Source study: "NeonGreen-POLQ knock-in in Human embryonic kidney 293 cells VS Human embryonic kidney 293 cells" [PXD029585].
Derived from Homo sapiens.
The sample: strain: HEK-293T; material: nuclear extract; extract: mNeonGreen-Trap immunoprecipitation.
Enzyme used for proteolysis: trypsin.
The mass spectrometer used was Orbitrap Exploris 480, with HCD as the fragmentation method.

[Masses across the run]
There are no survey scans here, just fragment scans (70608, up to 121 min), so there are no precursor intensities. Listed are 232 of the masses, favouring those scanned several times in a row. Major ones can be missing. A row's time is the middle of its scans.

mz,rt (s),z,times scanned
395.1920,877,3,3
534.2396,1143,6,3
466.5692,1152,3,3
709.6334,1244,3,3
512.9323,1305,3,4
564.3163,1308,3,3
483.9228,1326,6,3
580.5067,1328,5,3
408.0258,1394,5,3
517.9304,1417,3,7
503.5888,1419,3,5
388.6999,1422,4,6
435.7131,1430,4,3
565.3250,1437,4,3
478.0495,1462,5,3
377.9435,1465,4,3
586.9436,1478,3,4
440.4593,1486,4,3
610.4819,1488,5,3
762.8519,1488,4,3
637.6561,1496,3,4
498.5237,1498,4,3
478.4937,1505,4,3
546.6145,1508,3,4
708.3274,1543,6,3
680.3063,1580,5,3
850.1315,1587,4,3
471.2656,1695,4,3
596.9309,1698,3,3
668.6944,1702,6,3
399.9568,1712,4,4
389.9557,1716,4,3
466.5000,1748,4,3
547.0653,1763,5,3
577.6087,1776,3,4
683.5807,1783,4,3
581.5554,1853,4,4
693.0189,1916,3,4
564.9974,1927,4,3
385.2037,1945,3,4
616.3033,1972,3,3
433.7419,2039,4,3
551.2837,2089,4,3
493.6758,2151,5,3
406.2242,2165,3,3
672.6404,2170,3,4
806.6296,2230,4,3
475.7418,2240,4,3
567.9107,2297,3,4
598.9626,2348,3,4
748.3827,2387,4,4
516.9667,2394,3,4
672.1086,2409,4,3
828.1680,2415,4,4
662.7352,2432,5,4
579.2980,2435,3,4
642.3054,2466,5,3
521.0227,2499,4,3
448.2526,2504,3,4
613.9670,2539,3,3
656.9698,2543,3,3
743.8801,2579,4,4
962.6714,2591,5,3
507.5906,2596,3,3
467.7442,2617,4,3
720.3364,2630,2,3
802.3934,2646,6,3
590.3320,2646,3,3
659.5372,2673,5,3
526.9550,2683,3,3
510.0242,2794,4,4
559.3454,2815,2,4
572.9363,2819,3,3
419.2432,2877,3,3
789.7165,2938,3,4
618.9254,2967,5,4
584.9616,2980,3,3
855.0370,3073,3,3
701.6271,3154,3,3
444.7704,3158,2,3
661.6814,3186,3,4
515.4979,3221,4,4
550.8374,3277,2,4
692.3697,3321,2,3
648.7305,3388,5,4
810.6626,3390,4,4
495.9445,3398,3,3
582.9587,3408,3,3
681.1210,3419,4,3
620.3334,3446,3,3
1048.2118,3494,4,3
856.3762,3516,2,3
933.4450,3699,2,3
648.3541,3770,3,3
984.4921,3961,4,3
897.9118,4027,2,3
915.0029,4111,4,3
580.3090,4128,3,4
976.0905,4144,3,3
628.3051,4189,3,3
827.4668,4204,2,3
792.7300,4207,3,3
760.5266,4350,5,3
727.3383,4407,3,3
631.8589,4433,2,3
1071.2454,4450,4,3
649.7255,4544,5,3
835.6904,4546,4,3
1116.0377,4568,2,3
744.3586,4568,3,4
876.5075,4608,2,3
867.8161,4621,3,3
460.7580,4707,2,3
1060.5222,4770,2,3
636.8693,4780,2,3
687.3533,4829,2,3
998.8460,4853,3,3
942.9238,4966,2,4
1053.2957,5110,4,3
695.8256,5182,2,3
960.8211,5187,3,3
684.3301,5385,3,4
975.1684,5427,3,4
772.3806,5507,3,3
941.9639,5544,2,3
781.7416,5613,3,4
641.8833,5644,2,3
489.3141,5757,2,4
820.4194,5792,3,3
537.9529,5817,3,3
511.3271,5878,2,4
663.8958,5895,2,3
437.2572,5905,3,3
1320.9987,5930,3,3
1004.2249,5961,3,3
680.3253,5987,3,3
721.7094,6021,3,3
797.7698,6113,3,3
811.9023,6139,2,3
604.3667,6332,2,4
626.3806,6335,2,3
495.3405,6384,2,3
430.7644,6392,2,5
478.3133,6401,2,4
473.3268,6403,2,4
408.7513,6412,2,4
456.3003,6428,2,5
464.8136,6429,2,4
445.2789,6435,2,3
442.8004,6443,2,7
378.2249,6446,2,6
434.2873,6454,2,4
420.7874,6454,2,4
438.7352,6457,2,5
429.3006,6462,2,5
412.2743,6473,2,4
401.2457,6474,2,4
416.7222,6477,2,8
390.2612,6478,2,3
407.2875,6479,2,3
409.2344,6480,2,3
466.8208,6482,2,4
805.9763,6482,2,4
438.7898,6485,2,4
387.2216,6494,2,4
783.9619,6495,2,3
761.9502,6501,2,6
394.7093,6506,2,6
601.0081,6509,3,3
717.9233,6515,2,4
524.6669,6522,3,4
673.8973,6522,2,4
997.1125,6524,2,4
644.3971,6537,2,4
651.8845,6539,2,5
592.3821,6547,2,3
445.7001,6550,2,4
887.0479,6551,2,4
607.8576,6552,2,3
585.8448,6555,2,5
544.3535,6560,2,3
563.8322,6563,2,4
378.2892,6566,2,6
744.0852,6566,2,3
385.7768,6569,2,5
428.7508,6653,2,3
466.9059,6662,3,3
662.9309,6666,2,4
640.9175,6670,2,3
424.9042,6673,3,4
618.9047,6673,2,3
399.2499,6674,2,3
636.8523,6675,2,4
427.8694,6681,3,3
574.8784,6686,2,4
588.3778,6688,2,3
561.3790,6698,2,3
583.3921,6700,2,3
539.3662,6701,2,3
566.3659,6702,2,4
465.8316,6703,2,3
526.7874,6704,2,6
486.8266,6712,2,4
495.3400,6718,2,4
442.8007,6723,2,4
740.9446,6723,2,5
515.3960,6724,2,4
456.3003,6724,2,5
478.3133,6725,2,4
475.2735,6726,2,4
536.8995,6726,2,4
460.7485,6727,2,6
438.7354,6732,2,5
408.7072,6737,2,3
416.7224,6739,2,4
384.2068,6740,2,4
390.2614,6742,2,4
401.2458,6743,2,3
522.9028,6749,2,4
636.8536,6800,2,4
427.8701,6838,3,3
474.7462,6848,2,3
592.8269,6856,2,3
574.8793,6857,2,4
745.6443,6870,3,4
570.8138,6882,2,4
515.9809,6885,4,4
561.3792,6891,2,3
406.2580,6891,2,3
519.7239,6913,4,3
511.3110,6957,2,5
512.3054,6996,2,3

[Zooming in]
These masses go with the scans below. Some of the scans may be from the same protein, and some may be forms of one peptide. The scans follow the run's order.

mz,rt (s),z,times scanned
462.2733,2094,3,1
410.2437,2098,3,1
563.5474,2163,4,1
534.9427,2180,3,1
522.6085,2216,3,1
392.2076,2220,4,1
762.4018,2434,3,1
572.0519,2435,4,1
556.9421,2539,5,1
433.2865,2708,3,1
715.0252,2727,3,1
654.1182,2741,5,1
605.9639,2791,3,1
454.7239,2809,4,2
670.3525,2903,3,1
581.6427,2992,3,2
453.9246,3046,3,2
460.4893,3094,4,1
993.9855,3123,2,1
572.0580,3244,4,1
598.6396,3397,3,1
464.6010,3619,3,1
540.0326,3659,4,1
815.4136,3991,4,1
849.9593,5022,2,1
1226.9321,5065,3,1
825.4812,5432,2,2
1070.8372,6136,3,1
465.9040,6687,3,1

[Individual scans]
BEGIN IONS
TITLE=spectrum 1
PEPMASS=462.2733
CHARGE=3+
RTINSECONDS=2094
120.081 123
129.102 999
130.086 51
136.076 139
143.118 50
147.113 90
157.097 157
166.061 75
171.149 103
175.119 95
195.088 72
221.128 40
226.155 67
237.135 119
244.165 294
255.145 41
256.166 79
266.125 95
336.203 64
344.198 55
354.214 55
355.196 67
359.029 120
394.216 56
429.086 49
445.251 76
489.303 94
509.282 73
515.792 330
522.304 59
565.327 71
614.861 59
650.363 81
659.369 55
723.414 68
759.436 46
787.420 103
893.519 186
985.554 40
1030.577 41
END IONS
Possible peptides:
1) GVVVHGLTLHQPK (very high, 99%)
From: Kinesin-like protein KIF18A (KIF18A, Q8NI77)
Ion assignments:
- a2, 129.102
- y1-NH3, 130.086
- y1, 147.113
- b2, 157.097
- internal-HG, 195.088
- y2-H2O, 226.155
- internal-VH, 237.135
- y2, 244.165
- y4++, 255.145
- b3, 256.166
- internal-HQ, 266.125
- internal-VVH, 336.203
- y3-H2O, 354.214
- y3-NH3, 355.196
- y4, 509.282
- y9++, 515.792
- y10++, 565.327
- y11++, 614.861
- y6, 723.414
- y8, 893.519
- y9, 1030.577

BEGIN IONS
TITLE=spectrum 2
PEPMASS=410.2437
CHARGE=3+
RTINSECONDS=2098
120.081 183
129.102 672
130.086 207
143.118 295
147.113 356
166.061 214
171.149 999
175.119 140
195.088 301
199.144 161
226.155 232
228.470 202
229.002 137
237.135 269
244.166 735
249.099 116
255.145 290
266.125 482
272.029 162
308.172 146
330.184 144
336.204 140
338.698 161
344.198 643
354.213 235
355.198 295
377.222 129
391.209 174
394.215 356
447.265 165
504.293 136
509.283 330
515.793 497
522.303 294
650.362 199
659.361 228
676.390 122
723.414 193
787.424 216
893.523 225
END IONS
Compared with scan 1, the neutral mass is about 156.09 Da lighter. Recurring here: that scan's y1, y2, y4, y4++, y6, y8 and y9++.
Possible peptides:
1) VVHGLTLHQPK (very high, 99%)
From: Kinesin-like protein KIF18A (KIF18A, Q8NI77)
Ion assignments:
- y1-H2O, 129.102
- y1-NH3, 130.086
- y1, 147.113
- a2, 171.149
- internal-HG, 195.088
- b2, 199.144
- y2-H2O, 226.155
- internal-VH, 237.135
- y2, 244.166
- y4++, 255.145
- internal-HQ, 266.125
- internal-HGL, 308.172
- b3, 336.204
- y9+++, 344.198
- y3-H2O, 354.213
- y3-NH3, 355.198
- y10+++, 377.222
- y8++, 447.265
- y4, 509.283
- y9++, 515.793
- y6, 723.414
- y8, 893.523

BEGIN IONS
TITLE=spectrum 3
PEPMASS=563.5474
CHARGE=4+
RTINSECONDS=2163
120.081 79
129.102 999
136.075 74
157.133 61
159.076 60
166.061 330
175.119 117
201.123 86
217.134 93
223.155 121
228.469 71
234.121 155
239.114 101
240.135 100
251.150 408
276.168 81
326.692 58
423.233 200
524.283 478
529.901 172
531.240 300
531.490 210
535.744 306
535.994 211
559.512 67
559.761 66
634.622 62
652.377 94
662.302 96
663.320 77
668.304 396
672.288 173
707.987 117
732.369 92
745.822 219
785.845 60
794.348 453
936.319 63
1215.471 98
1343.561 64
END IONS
Possible peptides:
1) GQHTLKSPPSQSVQLNDSLSK (low, 60%)
2) none of these (low, 40%)
From: Kinesin-like protein KIF18A (KIF18A, Q8NI77), if the peptide is right
Ion assignments:
- y1-H2O, 129.102
- y6, 663.320

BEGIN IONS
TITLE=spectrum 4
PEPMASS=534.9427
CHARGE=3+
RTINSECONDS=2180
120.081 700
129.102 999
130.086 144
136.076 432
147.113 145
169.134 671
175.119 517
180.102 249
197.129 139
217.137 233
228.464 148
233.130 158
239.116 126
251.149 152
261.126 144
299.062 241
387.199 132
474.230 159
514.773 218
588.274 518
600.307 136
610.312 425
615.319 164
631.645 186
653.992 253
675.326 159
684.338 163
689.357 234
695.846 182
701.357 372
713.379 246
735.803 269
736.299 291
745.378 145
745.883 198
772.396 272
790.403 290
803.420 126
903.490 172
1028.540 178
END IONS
Possible peptides:
1) LM(+15.99)ISNPQEKEIER (very high, 99%)
From: Kinesin-like protein KIF18A (KIF18A, Q8NI77)
Ion assignments:
- y1, 175.119
- b2-CH4SO, 197.129
- a2, 233.130
- b2, 261.126
- y8++, 514.773
- y10++, 615.319
- y12++, 745.378
- y12++ isotope, 745.883
- y6, 803.420
- y8, 1028.540

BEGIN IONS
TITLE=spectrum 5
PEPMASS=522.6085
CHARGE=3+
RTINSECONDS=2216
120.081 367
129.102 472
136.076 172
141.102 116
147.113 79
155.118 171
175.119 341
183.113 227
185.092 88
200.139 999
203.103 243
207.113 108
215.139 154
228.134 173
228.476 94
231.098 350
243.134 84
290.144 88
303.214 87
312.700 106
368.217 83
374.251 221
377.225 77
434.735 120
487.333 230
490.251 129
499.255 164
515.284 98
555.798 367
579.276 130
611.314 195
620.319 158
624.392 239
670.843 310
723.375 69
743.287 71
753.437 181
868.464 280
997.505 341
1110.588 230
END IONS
Possible peptides:
1) NLGINGEDMSKFLK (low, 50%)
2) none of these (low, 50%)
From: UDP-glucose:glycoprotein glucosyltransferase 2 (UGGT2, Q9NYU1), if the peptide is right
Ion assignments:
- immonium F, 120.081
- y1-H2O, 129.102
- y1, 147.113
- a2, 200.139
- b2, 228.134
- y6-H2O++, 368.217
- y6++, 377.225
- y7++, 434.735
- y8-H2O++, 490.251
- y8++, 499.255
- y6, 753.437
- y7, 868.464
- y8, 997.505

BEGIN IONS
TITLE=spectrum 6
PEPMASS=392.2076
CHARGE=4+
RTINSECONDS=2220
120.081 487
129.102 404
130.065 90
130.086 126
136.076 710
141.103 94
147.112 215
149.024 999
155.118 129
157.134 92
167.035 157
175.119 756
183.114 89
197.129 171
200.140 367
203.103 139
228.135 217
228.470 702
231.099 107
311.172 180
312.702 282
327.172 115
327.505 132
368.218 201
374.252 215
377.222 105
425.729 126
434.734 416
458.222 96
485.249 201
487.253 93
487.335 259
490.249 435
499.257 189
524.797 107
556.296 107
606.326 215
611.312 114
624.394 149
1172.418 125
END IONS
Possible peptides:
1) NLGINGEDMSKFLK (moderate, 75%)
2) none of these (very low, 25%)
From: UDP-glucose:glycoprotein glucosyltransferase 2 (UGGT2, Q9NYU1), if the peptide is right
Ion assignments:
- immonium F, 120.081
- y1-H2O, 129.102
- y1-NH3, 130.086
- y1, 147.112
- a2, 200.140
- b2, 228.135
- y6-H2O++, 368.218
- y6++, 377.222
- y7-H2O++, 425.729
- y7++, 434.734
- y8-H2O++, 490.249
- y8++, 499.257

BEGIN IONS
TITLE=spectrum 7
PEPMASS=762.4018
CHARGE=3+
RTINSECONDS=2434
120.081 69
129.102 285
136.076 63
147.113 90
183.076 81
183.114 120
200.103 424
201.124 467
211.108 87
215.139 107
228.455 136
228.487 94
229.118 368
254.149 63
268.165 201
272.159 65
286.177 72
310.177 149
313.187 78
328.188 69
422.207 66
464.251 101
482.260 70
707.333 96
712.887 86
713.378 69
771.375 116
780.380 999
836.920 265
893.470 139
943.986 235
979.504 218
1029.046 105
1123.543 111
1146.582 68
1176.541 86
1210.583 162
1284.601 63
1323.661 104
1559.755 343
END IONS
Possible peptides:
1) EVVATLLPSAKEQQKEEEEK (high, 90%)
From: Motile sperm domain-containing protein 1 (MOSPD1, Q9UJG1)
Ion assignments:
- y1-H2O, 129.102
- y1, 147.113
- a2, 201.124
- b2-H2O, 211.108
- internal-TL, 215.139
- b2, 229.118
- internal-VAT-H2O, 254.149
- internal-ATL-H2O, 268.165
- internal-VAT, 272.159
- internal-ATL, 286.177
- b3-H2O, 310.177
- b3, 328.188
- b5-H2O, 482.260
- y13-H2O++, 771.375
- y13++, 780.380
- y14++, 836.920
- y15++, 893.470
- y16++, 943.986
- y17++, 979.504
- y18++, 1029.046
- y9, 1176.541
- y13, 1559.755

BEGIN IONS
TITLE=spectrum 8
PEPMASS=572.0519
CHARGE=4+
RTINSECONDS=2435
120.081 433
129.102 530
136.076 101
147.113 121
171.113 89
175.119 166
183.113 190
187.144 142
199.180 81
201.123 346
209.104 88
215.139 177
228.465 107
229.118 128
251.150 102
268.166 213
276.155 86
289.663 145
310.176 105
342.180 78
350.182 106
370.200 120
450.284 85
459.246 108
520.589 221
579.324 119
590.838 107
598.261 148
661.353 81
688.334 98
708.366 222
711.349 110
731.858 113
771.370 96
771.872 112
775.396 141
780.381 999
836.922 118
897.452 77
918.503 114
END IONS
The same neutral mass as scan 7, at another charge and at about the same time. Shared peaks include scan 7's b2, y1, y13++ and y14++.
Possible peptides:
1) EVVATLLPSAKEQQKEEEEK (high, 90%)
From: Motile sperm domain-containing protein 1 (MOSPD1, Q9UJG1)
Ion assignments:
- y1-H2O, 129.102
- y1, 147.113
- a2, 201.123
- b2, 229.118
- y2, 276.155
- b3-H2O, 310.176
- y13+++, 520.589
- y11++, 688.334
- y12++, 731.858
- y13-H2O++, 771.370
- y13-NH3++, 771.872
- y13++, 780.381
- y14++, 836.922
Probable co-eluting peptide: HLHAFANSLKPEQASPSAHSHATSPLEEFKR/6 at m/z 571.63, with y1 175.119, b2 251.150, y3 450.284, b4 459.246, y4 579.324, y5 708.366, y7 918.503

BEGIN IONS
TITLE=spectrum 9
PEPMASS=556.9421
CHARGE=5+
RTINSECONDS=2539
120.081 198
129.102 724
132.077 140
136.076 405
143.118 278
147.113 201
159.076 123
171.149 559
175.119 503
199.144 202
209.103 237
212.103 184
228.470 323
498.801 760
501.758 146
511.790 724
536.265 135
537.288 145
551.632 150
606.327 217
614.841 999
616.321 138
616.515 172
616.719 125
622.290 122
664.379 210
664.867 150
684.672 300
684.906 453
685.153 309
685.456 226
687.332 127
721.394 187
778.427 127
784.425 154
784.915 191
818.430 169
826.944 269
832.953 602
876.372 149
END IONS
Possible peptides: none found

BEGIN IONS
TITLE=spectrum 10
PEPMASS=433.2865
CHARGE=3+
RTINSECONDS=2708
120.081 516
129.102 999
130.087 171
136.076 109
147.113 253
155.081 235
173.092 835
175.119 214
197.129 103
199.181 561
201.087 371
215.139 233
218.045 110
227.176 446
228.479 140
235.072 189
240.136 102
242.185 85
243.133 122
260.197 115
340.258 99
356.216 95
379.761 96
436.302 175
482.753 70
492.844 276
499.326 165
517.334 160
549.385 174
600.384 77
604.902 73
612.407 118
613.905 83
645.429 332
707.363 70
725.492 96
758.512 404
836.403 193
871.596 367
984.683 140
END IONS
Possible peptides:
1) AEILLLKEKLK (very high, 99%)
From: Kinesin-like protein KIF18A (KIF18A, Q8NI77)
Ion assignments:
- y1-H2O, 129.102
- y1-NH3, 130.087
- y1, 147.113
- a2, 173.092
- internal-IL-CO, 199.181
- b2, 201.087
- internal-EI-CO, 215.139
- internal-IL, 227.176
- y2-H2O, 242.185
- internal-EI, 243.133
- y2, 260.197
- internal-ILL, 340.258
- internal-EIL, 356.216
- y6++, 379.761
- y7++, 436.302
- y8++, 492.844
- y4-H2O, 499.326
- y4, 517.334
- y9++, 549.385
- y10-H2O++, 604.902
- y10++, 613.905
- y5, 645.429
- y6, 758.512
- y7, 871.596
- y8, 984.683

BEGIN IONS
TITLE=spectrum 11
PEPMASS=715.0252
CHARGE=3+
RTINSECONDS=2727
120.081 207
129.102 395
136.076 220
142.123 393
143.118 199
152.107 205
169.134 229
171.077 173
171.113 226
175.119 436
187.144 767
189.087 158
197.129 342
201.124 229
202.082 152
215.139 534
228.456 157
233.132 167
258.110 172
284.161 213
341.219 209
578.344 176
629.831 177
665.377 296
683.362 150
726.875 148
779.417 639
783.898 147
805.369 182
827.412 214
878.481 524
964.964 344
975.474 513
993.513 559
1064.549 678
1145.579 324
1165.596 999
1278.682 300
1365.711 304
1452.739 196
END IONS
Possible peptides:
1) LTSSTSNSSLTADVNSGFAKR (very high, 99%)
From: Kinesin-like protein KIF18A (KIF18A, Q8NI77)
Ion assignments:
- immonium F, 120.081
- internal-TS-H2O, 171.077
- y1, 175.119
- a2, 187.144
- internal-TS, 189.087
- b2-H2O, 197.129
- internal-SL, 201.124
- internal-SN, 202.082
- b2, 215.139
- b3-H2O, 284.161
- y5, 578.344
- y6, 665.377
- y13++, 683.362
- y14++, 726.875
- y7, 779.417
- y15++, 783.898
- y16++, 827.412
- y8, 878.481
- y19++, 964.964
- y9, 993.513
- y10, 1064.549
- y11, 1165.596
- y12, 1278.682
- y13, 1365.711
- y14, 1452.739
Probable co-eluting peptide: AVIGIGIEEEDRK/2 at m/z 714.89, with b2 171.113, b4 341.219, y6 805.369, y8 975.474, y10 1145.579

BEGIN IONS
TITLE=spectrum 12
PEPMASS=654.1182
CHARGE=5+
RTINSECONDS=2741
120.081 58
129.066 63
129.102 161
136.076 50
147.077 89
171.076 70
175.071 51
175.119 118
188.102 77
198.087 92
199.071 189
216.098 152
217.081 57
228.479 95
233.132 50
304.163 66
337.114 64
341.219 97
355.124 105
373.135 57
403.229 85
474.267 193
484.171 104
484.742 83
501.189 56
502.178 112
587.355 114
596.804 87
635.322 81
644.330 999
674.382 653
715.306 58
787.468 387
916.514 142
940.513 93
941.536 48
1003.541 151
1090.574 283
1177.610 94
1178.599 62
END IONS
Possible peptides: none found

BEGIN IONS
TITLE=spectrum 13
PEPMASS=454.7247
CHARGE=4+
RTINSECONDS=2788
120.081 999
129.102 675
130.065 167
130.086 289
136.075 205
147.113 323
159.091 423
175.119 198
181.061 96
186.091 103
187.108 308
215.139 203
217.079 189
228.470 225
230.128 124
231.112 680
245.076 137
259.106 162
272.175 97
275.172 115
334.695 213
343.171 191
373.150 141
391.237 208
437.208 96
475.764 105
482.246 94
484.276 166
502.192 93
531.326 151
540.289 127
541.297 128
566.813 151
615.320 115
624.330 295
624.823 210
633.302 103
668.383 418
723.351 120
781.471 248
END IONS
Possible peptides:
1) QFDENTNWLHRVEK (high, 90%)
From: Kinesin-like protein KIF18A (KIF18A, Q8NI77)
Ion assignments:
- immonium F, 120.081
- y1-H2O, 129.102
- y1-NH3, 130.086
- y1, 147.113
- immonium W, 159.091
- internal-DE, 245.076
- b2-NH3, 259.106
- y5++, 334.695
- b3-H2O, 373.150
- y6++, 391.237
- y7-NH3++, 475.764
- y7++, 484.276
- b4-H2O, 502.192
- y4, 531.326
- y8++, 541.297
- y5, 668.383
- y6, 781.471

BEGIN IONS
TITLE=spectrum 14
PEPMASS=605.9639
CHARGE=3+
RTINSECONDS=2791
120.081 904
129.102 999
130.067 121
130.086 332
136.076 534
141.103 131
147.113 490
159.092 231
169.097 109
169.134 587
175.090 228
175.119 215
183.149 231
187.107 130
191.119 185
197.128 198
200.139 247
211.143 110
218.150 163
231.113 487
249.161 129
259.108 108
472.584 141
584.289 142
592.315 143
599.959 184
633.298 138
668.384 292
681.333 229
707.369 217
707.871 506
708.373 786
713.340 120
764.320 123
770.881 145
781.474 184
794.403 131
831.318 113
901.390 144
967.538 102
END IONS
Same neutral mass as scan 13, at another charge and at about the same time. Recurring here: that scan's y1, y5 and y6.
Possible peptides:
1) QFDENTNWLHRVEK (high, 90%)
From: Kinesin-like protein KIF18A (KIF18A, Q8NI77)
Ion assignments:
- immonium F, 120.081
- y1-H2O, 129.102
- y2-NH3++, 130.067
- y1-NH3, 130.086
- y1, 147.113
- immonium W, 159.092
- b2-NH3, 259.108
- precursor-H2O+++, 599.959
- y5, 668.384
- b12++, 770.881
- y6, 781.474
- b7-H2O, 831.318
- y7, 967.538

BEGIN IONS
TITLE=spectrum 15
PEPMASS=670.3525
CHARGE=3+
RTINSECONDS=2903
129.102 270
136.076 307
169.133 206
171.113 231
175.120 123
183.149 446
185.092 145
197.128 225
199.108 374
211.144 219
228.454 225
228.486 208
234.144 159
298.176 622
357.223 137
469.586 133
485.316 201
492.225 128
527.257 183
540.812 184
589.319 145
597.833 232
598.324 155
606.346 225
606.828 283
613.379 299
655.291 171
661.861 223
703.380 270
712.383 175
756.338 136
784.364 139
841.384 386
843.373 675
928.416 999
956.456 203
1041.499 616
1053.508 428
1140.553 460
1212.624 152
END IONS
Possible peptides:
1) LPEQESLPNDNKDILQR (low, 60%)
2) none of these (low, 40%)
From: Kinesin-like protein KIF18A (KIF18A, Q8NI77), if the peptide is right
Ion assignments:
- y1, 175.120
- a2, 183.149
- b2, 211.144
- y10++, 606.828
- y10, 1212.624
Probable co-eluting peptide: RSLKQPLEQNQTISPLSTYEESK/4 at m/z 669.85, with y2 234.144, b3 357.223, b4 485.316, b5 613.379, y5 655.291, y6 756.338, y7 843.373, y8 956.456, y9 1053.508

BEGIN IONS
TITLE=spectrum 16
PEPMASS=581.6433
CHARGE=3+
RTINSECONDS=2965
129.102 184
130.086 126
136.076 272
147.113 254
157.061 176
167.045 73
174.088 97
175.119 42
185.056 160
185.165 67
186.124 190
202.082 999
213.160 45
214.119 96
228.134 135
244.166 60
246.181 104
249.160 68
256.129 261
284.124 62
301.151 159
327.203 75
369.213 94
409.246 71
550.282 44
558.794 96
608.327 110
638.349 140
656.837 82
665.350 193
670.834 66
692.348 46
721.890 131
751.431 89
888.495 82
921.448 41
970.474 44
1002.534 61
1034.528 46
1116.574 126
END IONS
Possible peptides:
1) SNVLNVNNHITQYVK (very high, 99%)
From: Kinesin-like protein KIF18A (KIF18A, Q8NI77)
Ion assignments:
- y1-H2O, 129.102
- y1-NH3, 130.086
- immonium Y, 136.076
- y1, 147.113
- a2, 174.088
- b2-NH3, 185.056
- internal-VL-CO, 185.165
- internal-NV-CO, 186.124
- b2, 202.082
- internal-VL, 213.160
- internal-NV, 214.119
- internal-LN, 228.134
- y2, 246.181
- b3-NH3, 284.124
- b3, 301.151
- internal-NVL, 327.203
- y3, 409.246
- y9-NH3++, 550.282
- y9++, 558.794
- y10++, 608.327
- y5, 638.349
- y11-NH3++, 656.837
- y11++, 665.350
- y12++, 721.890
- y6, 751.431
- y7, 888.495
- y8, 1002.534
- y9, 1116.574

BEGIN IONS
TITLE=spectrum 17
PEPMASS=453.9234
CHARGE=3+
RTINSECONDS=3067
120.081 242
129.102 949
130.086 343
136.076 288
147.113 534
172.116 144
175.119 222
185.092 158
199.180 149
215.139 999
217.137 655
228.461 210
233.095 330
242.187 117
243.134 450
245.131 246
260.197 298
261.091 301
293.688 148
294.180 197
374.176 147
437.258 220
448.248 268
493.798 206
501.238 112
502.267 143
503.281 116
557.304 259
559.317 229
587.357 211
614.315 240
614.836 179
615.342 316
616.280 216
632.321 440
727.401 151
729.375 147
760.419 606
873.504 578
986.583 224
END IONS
Possible peptides:
1) LEMLLKENELK (very high, 99%)
From: Kinesin-like protein KIF18A (KIF18A, Q8NI77)
Ion assignments:
- y1-H2O, 129.102
- y1-NH3, 130.086
- y1, 147.113
- a2, 215.139
- internal-ML-CO, 217.137
- internal-EM-CO, 233.095
- y2-H2O, 242.187
- b2, 243.134
- internal-ML, 245.131
- y2, 260.197
- internal-EM, 261.091
- b3, 374.176
- y7++, 437.258
- precursor-NH3+++, 448.248
- y8++, 493.798
- y4, 503.281
- y9++, 559.317
- y5-H2O, 614.315
- y10-H2O++, 614.836
- y5, 632.321
- y6, 760.419
- y7, 873.504
- y8, 986.583

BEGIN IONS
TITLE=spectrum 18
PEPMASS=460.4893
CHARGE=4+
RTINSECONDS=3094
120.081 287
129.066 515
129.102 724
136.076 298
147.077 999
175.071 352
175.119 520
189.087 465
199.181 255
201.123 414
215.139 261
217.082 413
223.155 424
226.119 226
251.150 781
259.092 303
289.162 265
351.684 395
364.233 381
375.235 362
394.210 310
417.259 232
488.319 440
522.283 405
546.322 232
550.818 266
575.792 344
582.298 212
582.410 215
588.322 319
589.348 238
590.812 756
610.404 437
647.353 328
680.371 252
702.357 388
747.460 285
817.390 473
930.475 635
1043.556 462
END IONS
Possible peptides:
1) SSEEILHLLDNGNKNR (very high, 99%)
From: Kinesin-like protein KIF18A (KIF18A, Q8NI77)
Ion assignments:
- a2, 147.077
- b2, 175.071
- y1, 175.119
- internal-SE-CO, 189.087
- internal-SE, 217.082
- internal-LH-CO, 223.155
- internal-LH, 251.150
- internal-EE, 259.092
- y2, 289.162
- y6++, 351.684
- internal-ILH, 364.233
- y10+++, 394.210
- y3, 417.259
- y9++, 522.283
- y10-NH3++, 582.298
- y5, 588.322
- y10++, 590.812
- y11++, 647.353
- y6, 702.357
- y7, 817.390
- y8, 930.475
- y9, 1043.556

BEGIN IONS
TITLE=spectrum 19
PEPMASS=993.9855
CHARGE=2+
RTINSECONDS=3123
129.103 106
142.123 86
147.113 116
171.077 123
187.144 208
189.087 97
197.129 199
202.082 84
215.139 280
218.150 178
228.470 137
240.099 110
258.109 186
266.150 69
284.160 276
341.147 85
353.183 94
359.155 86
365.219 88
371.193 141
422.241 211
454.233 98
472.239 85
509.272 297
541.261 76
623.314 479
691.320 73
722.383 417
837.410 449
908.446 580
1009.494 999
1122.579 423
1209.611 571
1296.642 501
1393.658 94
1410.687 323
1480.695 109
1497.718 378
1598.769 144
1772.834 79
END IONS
Against scan 11, the neutral mass is about 156.10 Da lighter. Shared peaks include scan 11's b2. Moved by the same mass: that scan's y5 to 422.241 (y4 here), y6 to 509.272 (y5 here), y7 to 623.314 (y6 here), y8 to 722.383 (y7 here), y9 to 837.410 (y8 here).
Possible peptides:
1) LTSSTSNSSLTADVNSGFAK (very high, 99%)
From: Kinesin-like protein KIF18A (KIF18A, Q8NI77)
Ion assignments:
- y1-H2O, 129.103
- y1, 147.113
- internal-TS-H2O, 171.077
- a2, 187.144
- internal-TS, 189.087
- b2-H2O, 197.129
- internal-SN, 202.082
- b2, 215.139
- y2, 218.150
- b3-H2O, 284.160
- y3, 365.219
- b4-H2O, 371.193
- y4, 422.241
- b5-H2O, 472.239
- y5, 509.272
- y6, 623.314
- b7, 691.320
- y7, 722.383
- y8, 837.410
- y9, 908.446
- y10, 1009.494
- y11, 1122.579
- y12, 1209.611
- y13, 1296.642
- y14-NH3, 1393.658
- y14, 1410.687
- y15-NH3, 1480.695
- y15, 1497.718
- y16, 1598.769
- y18, 1772.834

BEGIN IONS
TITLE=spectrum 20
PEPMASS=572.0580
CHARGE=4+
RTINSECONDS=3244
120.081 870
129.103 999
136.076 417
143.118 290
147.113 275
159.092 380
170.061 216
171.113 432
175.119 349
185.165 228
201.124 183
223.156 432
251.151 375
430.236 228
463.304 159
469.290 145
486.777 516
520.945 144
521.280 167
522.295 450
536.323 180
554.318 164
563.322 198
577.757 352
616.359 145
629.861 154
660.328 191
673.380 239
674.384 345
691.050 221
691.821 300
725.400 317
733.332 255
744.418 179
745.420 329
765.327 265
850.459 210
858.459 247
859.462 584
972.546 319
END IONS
Possible peptides:
1) HILVFDPKQEEVSFFHGKK (high, 90%)
From: Kinesin-like protein KIF18A (KIF18A, Q8NI77)
Ion assignments:
- immonium F, 120.081
- y1-H2O, 129.103
- y1, 147.113
- a2, 223.156
- b2, 251.151
- b4, 463.304
- y4, 469.290
- y13+++, 520.945
- y13+++ isotope, 521.280
- y5, 616.359
- b6, 725.400
- y7, 850.459

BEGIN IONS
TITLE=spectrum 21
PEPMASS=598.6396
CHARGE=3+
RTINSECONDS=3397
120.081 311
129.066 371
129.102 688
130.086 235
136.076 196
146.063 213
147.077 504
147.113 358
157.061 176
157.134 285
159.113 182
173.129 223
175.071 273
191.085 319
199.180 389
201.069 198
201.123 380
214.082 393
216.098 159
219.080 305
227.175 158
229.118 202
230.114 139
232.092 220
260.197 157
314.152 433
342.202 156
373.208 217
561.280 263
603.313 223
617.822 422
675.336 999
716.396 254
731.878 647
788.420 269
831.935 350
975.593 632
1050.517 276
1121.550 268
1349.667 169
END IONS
Possible peptides:
1) MSLIDLAGSERASTSGAK (high, 90%)
From: Kinesin-like protein KIF18A (KIF18A, Q8NI77)
Ion assignments:
- internal-AG, 129.066
- y1-H2O, 129.102
- y1-NH3, 130.086
- y1, 147.113
- a2, 191.085
- internal-LI-CO, 199.180
- b2-H2O, 201.069
- y2-NH3, 201.123
- internal-AGS, 216.098
- b2, 219.080
- internal-LI, 227.175
- internal-ID, 229.118
- b3-H2O, 314.152
- internal-LID, 342.202
- y12++, 561.280
- y7-H2O, 603.313
- y13++, 617.822
- y14++, 675.336
- y15++, 731.878
- y16++, 788.420
- y17++, 831.935
- y11, 1050.517
- y12, 1121.550
- y14, 1349.667

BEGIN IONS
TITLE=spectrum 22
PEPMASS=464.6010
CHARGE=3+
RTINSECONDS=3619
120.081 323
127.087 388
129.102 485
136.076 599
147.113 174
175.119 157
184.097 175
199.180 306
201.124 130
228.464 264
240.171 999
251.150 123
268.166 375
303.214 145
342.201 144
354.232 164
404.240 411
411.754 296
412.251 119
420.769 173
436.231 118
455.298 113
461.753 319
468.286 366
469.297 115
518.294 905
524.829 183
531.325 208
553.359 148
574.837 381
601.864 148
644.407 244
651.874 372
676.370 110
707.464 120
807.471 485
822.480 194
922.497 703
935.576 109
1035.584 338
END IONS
Possible peptides: unknown

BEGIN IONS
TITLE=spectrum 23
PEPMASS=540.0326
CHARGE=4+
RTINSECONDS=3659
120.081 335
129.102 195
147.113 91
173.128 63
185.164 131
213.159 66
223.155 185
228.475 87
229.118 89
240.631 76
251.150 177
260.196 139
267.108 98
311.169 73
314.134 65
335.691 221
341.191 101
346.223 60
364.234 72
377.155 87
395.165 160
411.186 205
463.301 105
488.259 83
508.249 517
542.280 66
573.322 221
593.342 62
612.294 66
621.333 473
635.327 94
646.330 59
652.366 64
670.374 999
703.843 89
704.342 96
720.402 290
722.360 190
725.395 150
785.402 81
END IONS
Relative to scan 20, the neutral mass is about 128.10 Da lighter. The peaks in common include that scan's b2, b4, b6 and y1. Shifted by that mass: scan 20's y4 to 341.191 (y3 here), y5 to 488.259 (y4 here), y7 to 722.360 (y6 here).
Possible peptides:
1) HILVFDPKQEEVSFFHGK (very high, 99%)
From: Kinesin-like protein KIF18A (KIF18A, Q8NI77)
Ion assignments:
- immonium F, 120.081
- y1-H2O, 129.102
- y1, 147.113
- a2, 223.155
- b2, 251.150
- y3, 341.191
- b3-H2O, 346.223
- b3, 364.234
- b4, 463.301
- y4, 488.259
- internal-PKQEE, 612.294
- y5, 635.327
- y6-H2O, 704.342
- y6, 722.360
- b6, 725.395
Probable co-eluting peptide: HEQILVLDPPTDLK/3 at m/z 539.97, with y2 260.196, b2 267.108, b3 395.165, b4 508.249, y5 573.322, b5 621.333, y6 670.374, b6 720.402, y7 785.402

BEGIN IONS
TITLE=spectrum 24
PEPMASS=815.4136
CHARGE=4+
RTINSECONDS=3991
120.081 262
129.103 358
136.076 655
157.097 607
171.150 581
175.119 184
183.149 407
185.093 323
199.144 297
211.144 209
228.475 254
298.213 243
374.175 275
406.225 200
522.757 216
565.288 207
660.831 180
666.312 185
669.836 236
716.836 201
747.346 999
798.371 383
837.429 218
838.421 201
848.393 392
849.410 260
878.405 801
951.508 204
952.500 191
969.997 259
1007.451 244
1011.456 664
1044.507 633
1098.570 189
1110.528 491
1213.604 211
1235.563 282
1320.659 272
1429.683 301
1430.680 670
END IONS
Possible peptides:
1) SPPSQSVQLNDSLSKELQPIVYTPEDCRK (high, 90%)
From: Kinesin-like protein KIF18A (KIF18A, Q8NI77)
Ion assignments:
- y1-H2O, 129.103
- immonium Y, 136.076
- a2, 157.097
- internal-PI-CO, 183.149
- b2, 185.093
- internal-PI, 211.144
- y6++, 374.175
- y3, 406.225
- y11++, 660.831
- b7-NH3, 666.312
- y6, 747.346
- y14-NH3++, 837.429
- y7, 848.393
- b16++, 849.410
- b18++, 969.997
- y8, 1011.456
- y9, 1110.528
- y11, 1320.659

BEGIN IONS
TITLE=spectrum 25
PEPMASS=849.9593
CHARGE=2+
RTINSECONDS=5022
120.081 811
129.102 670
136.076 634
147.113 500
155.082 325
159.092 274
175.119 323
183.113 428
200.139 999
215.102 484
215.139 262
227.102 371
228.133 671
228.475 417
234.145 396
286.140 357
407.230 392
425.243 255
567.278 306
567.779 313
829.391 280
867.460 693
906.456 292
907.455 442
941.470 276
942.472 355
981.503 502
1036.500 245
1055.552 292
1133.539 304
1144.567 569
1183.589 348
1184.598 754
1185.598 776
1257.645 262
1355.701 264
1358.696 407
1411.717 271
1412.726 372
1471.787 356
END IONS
Possible peptides:
1) QVLTLYNPYEFALK (very high, 99%)
From: Motile sperm domain-containing protein 1 (MOSPD1, Q9UJG1)
Ion assignments:
- immonium F, 120.081
- y1-H2O, 129.102
- immonium Y, 136.076
- y1, 147.113
- a2, 200.139
- b2, 228.133
- b4-NH3, 425.243
- y7, 867.460
- y8, 981.503
- y9, 1144.567
- y10, 1257.645
- y11, 1358.696
- y12, 1471.787

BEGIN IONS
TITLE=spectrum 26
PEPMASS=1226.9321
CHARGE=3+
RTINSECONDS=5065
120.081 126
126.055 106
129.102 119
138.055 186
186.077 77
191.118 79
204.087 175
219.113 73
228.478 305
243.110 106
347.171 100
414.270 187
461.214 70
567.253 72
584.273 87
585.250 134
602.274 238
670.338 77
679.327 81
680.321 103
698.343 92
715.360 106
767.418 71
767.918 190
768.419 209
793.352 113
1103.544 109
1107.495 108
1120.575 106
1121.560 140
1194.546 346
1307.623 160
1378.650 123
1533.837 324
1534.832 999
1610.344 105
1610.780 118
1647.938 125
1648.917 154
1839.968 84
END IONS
Possible peptides:
1) AFQNPSTVTLMKPSSFTTSFQAISSNINSDNCLK (low, 60%)
2) none of these (low, 40%)
From: Kinesin-like protein KIF18A (KIF18A, Q8NI77), if the peptide is right
Ion assignments:
- immonium F, 120.081
- y1-H2O, 129.102
- a2, 191.118
- b2, 219.113
- b3, 347.171
- b4, 461.214
- y7, 793.352
- y10, 1107.495
- y11, 1194.546
- y12, 1307.623
- y13, 1378.650

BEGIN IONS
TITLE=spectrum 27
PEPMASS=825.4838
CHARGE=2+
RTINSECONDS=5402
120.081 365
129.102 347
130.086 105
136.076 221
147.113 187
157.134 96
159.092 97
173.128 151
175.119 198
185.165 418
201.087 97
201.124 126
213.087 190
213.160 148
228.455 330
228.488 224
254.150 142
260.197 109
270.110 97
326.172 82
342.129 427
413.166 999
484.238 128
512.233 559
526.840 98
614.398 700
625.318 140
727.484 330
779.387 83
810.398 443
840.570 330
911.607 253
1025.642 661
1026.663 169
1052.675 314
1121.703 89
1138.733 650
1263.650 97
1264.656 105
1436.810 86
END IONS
Possible peptides:
1) (-17.03)-QTEAVLNALLPTLRK (very high, 99%)
From: Kinesin-like protein KIF18A (KIF18A, Q8NI77)
Ion assignments:
- y1-H2O, 129.102
- y1-NH3, 130.086
- y1, 147.113
- internal-VL-CO, 185.165
- internal-EA, 201.087
- b2, 213.087
- internal-VL, 213.160
- b3, 342.129
- b4, 413.166
- a5, 484.238
- b5, 512.233
- y5, 614.398
- b6, 625.318
- y6, 727.484
- b8, 810.398
- y7, 840.570
- y8, 911.607
- y9, 1025.642
- y10-NH3, 1121.703
- y10, 1138.733

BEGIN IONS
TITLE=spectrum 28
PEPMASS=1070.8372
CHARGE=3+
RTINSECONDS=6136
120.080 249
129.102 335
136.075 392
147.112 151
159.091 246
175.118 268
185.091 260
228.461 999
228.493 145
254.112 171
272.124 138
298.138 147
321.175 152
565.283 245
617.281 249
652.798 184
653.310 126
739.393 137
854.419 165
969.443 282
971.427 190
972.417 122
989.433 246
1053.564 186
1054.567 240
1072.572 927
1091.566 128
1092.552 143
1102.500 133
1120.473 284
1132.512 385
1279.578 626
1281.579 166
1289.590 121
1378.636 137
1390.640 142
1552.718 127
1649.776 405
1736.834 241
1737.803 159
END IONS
Possible peptides:
1) DSLGGNCQTIMIAAVSPSSVFYDDTYNTLK (high, 90%)
From: Kinesin-like protein KIF18A (KIF18A, Q8NI77)
Ion assignments:
- immonium F, 120.080
- y1-H2O, 129.102
- immonium Y, 136.075
- y1, 147.112
- internal-SP, 185.091
- internal-SPS-H2O, 254.112
- internal-SPS, 272.124
- b3-H2O, 298.138
- y6, 739.393
- y7, 854.419
- y8, 969.443
- b10-H2O, 971.427
- b10-NH3, 972.417
- b10, 989.433
- b11, 1120.473
- y9, 1132.512
- y10, 1279.578
- y11, 1378.636
- y13, 1552.718
- y14, 1649.776
- y15, 1736.834

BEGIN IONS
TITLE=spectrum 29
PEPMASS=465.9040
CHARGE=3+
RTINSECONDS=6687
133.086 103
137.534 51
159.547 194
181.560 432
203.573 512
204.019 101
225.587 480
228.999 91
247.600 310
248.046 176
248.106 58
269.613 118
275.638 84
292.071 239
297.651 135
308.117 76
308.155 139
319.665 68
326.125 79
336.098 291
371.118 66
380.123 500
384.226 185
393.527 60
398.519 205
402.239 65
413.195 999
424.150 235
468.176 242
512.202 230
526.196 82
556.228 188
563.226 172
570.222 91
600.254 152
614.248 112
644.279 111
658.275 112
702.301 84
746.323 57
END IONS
Possible peptides: no reliable match

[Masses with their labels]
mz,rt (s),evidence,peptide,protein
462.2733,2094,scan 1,GVVVHGLTLHQPK,KIF18A
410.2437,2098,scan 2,VVHGLTLHQPK,KIF18A
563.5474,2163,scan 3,GQHTLKSPPSQSVQLNDSLSK (uncertain),"KIF18A, if the peptide is right"
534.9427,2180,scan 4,LM(+15.99)ISNPQEKEIER,KIF18A
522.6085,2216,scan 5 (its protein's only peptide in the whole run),NLGINGEDMSKFLK (uncertain),"UGGT2, if the peptide is right (rests on one peptide)"
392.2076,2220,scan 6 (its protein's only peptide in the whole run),NLGINGEDMSKFLK (uncertain),"UGGT2, if the peptide is right (rests on one peptide)"
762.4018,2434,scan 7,EVVATLLPSAKEQQKEEEEK,MOSPD1
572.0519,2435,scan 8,EVVATLLPSAKEQQKEEEEK,MOSPD1
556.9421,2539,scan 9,unknown,-
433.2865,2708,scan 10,AEILLLKEKLK,KIF18A
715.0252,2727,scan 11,LTSSTSNSSLTADVNSGFAKR,KIF18A
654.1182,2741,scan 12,unknown,-
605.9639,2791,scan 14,QFDENTNWLHRVEK,KIF18A
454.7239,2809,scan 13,QFDENTNWLHRVEK,KIF18A
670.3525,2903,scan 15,LPEQESLPNDNKDILQR (uncertain),"KIF18A, if the peptide is right"
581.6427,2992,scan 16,SNVLNVNNHITQYVK,KIF18A
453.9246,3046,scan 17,LEMLLKENELK,KIF18A
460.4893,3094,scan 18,SSEEILHLLDNGNKNR,KIF18A
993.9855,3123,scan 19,LTSSTSNSSLTADVNSGFAK,KIF18A
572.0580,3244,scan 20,HILVFDPKQEEVSFFHGKK,KIF18A
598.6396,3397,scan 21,MSLIDLAGSERASTSGAK,KIF18A
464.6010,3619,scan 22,unknown,-
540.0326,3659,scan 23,HILVFDPKQEEVSFFHGK,KIF18A
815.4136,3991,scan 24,SPPSQSVQLNDSLSKELQPIVYTPEDCRK,KIF18A
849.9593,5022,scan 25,QVLTLYNPYEFALK,MOSPD1
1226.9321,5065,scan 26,AFQNPSTVTLMKPSSFTTSFQAISSNINSDNCLK (uncertain),"KIF18A, if the peptide is right"
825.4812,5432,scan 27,(-17.03)-QTEAVLNALLPTLRK,KIF18A
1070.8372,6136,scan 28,DSLGGNCQTIMIAAVSPSSVFYDDTYNTLK,KIF18A
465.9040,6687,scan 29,unknown,-

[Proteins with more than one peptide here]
- Scans 1, 2, 4, 10, 11, 13, 14, 16, 17, 18, 19, 20, 21, 23, 24, 27 and 28: 16 peptides of Kinesin-like protein KIF18A (KIF18A, Q8NI77). These scans cover residues 40-58, 186-214, 254-271, 318-347, 361-375, 382-392, 409-421, 443-453, 504-517, 568-582, 684-712 and 833-853 of its 898 residues. Scans 3, 15 and 26 may belong here too.
- Scans 7, 8 and 25: 2 peptides of Motile sperm domain-containing protein 1 (MOSPD1, Q9UJG1). These scans cover residues 36-49 and 112-131 of its 213 residues.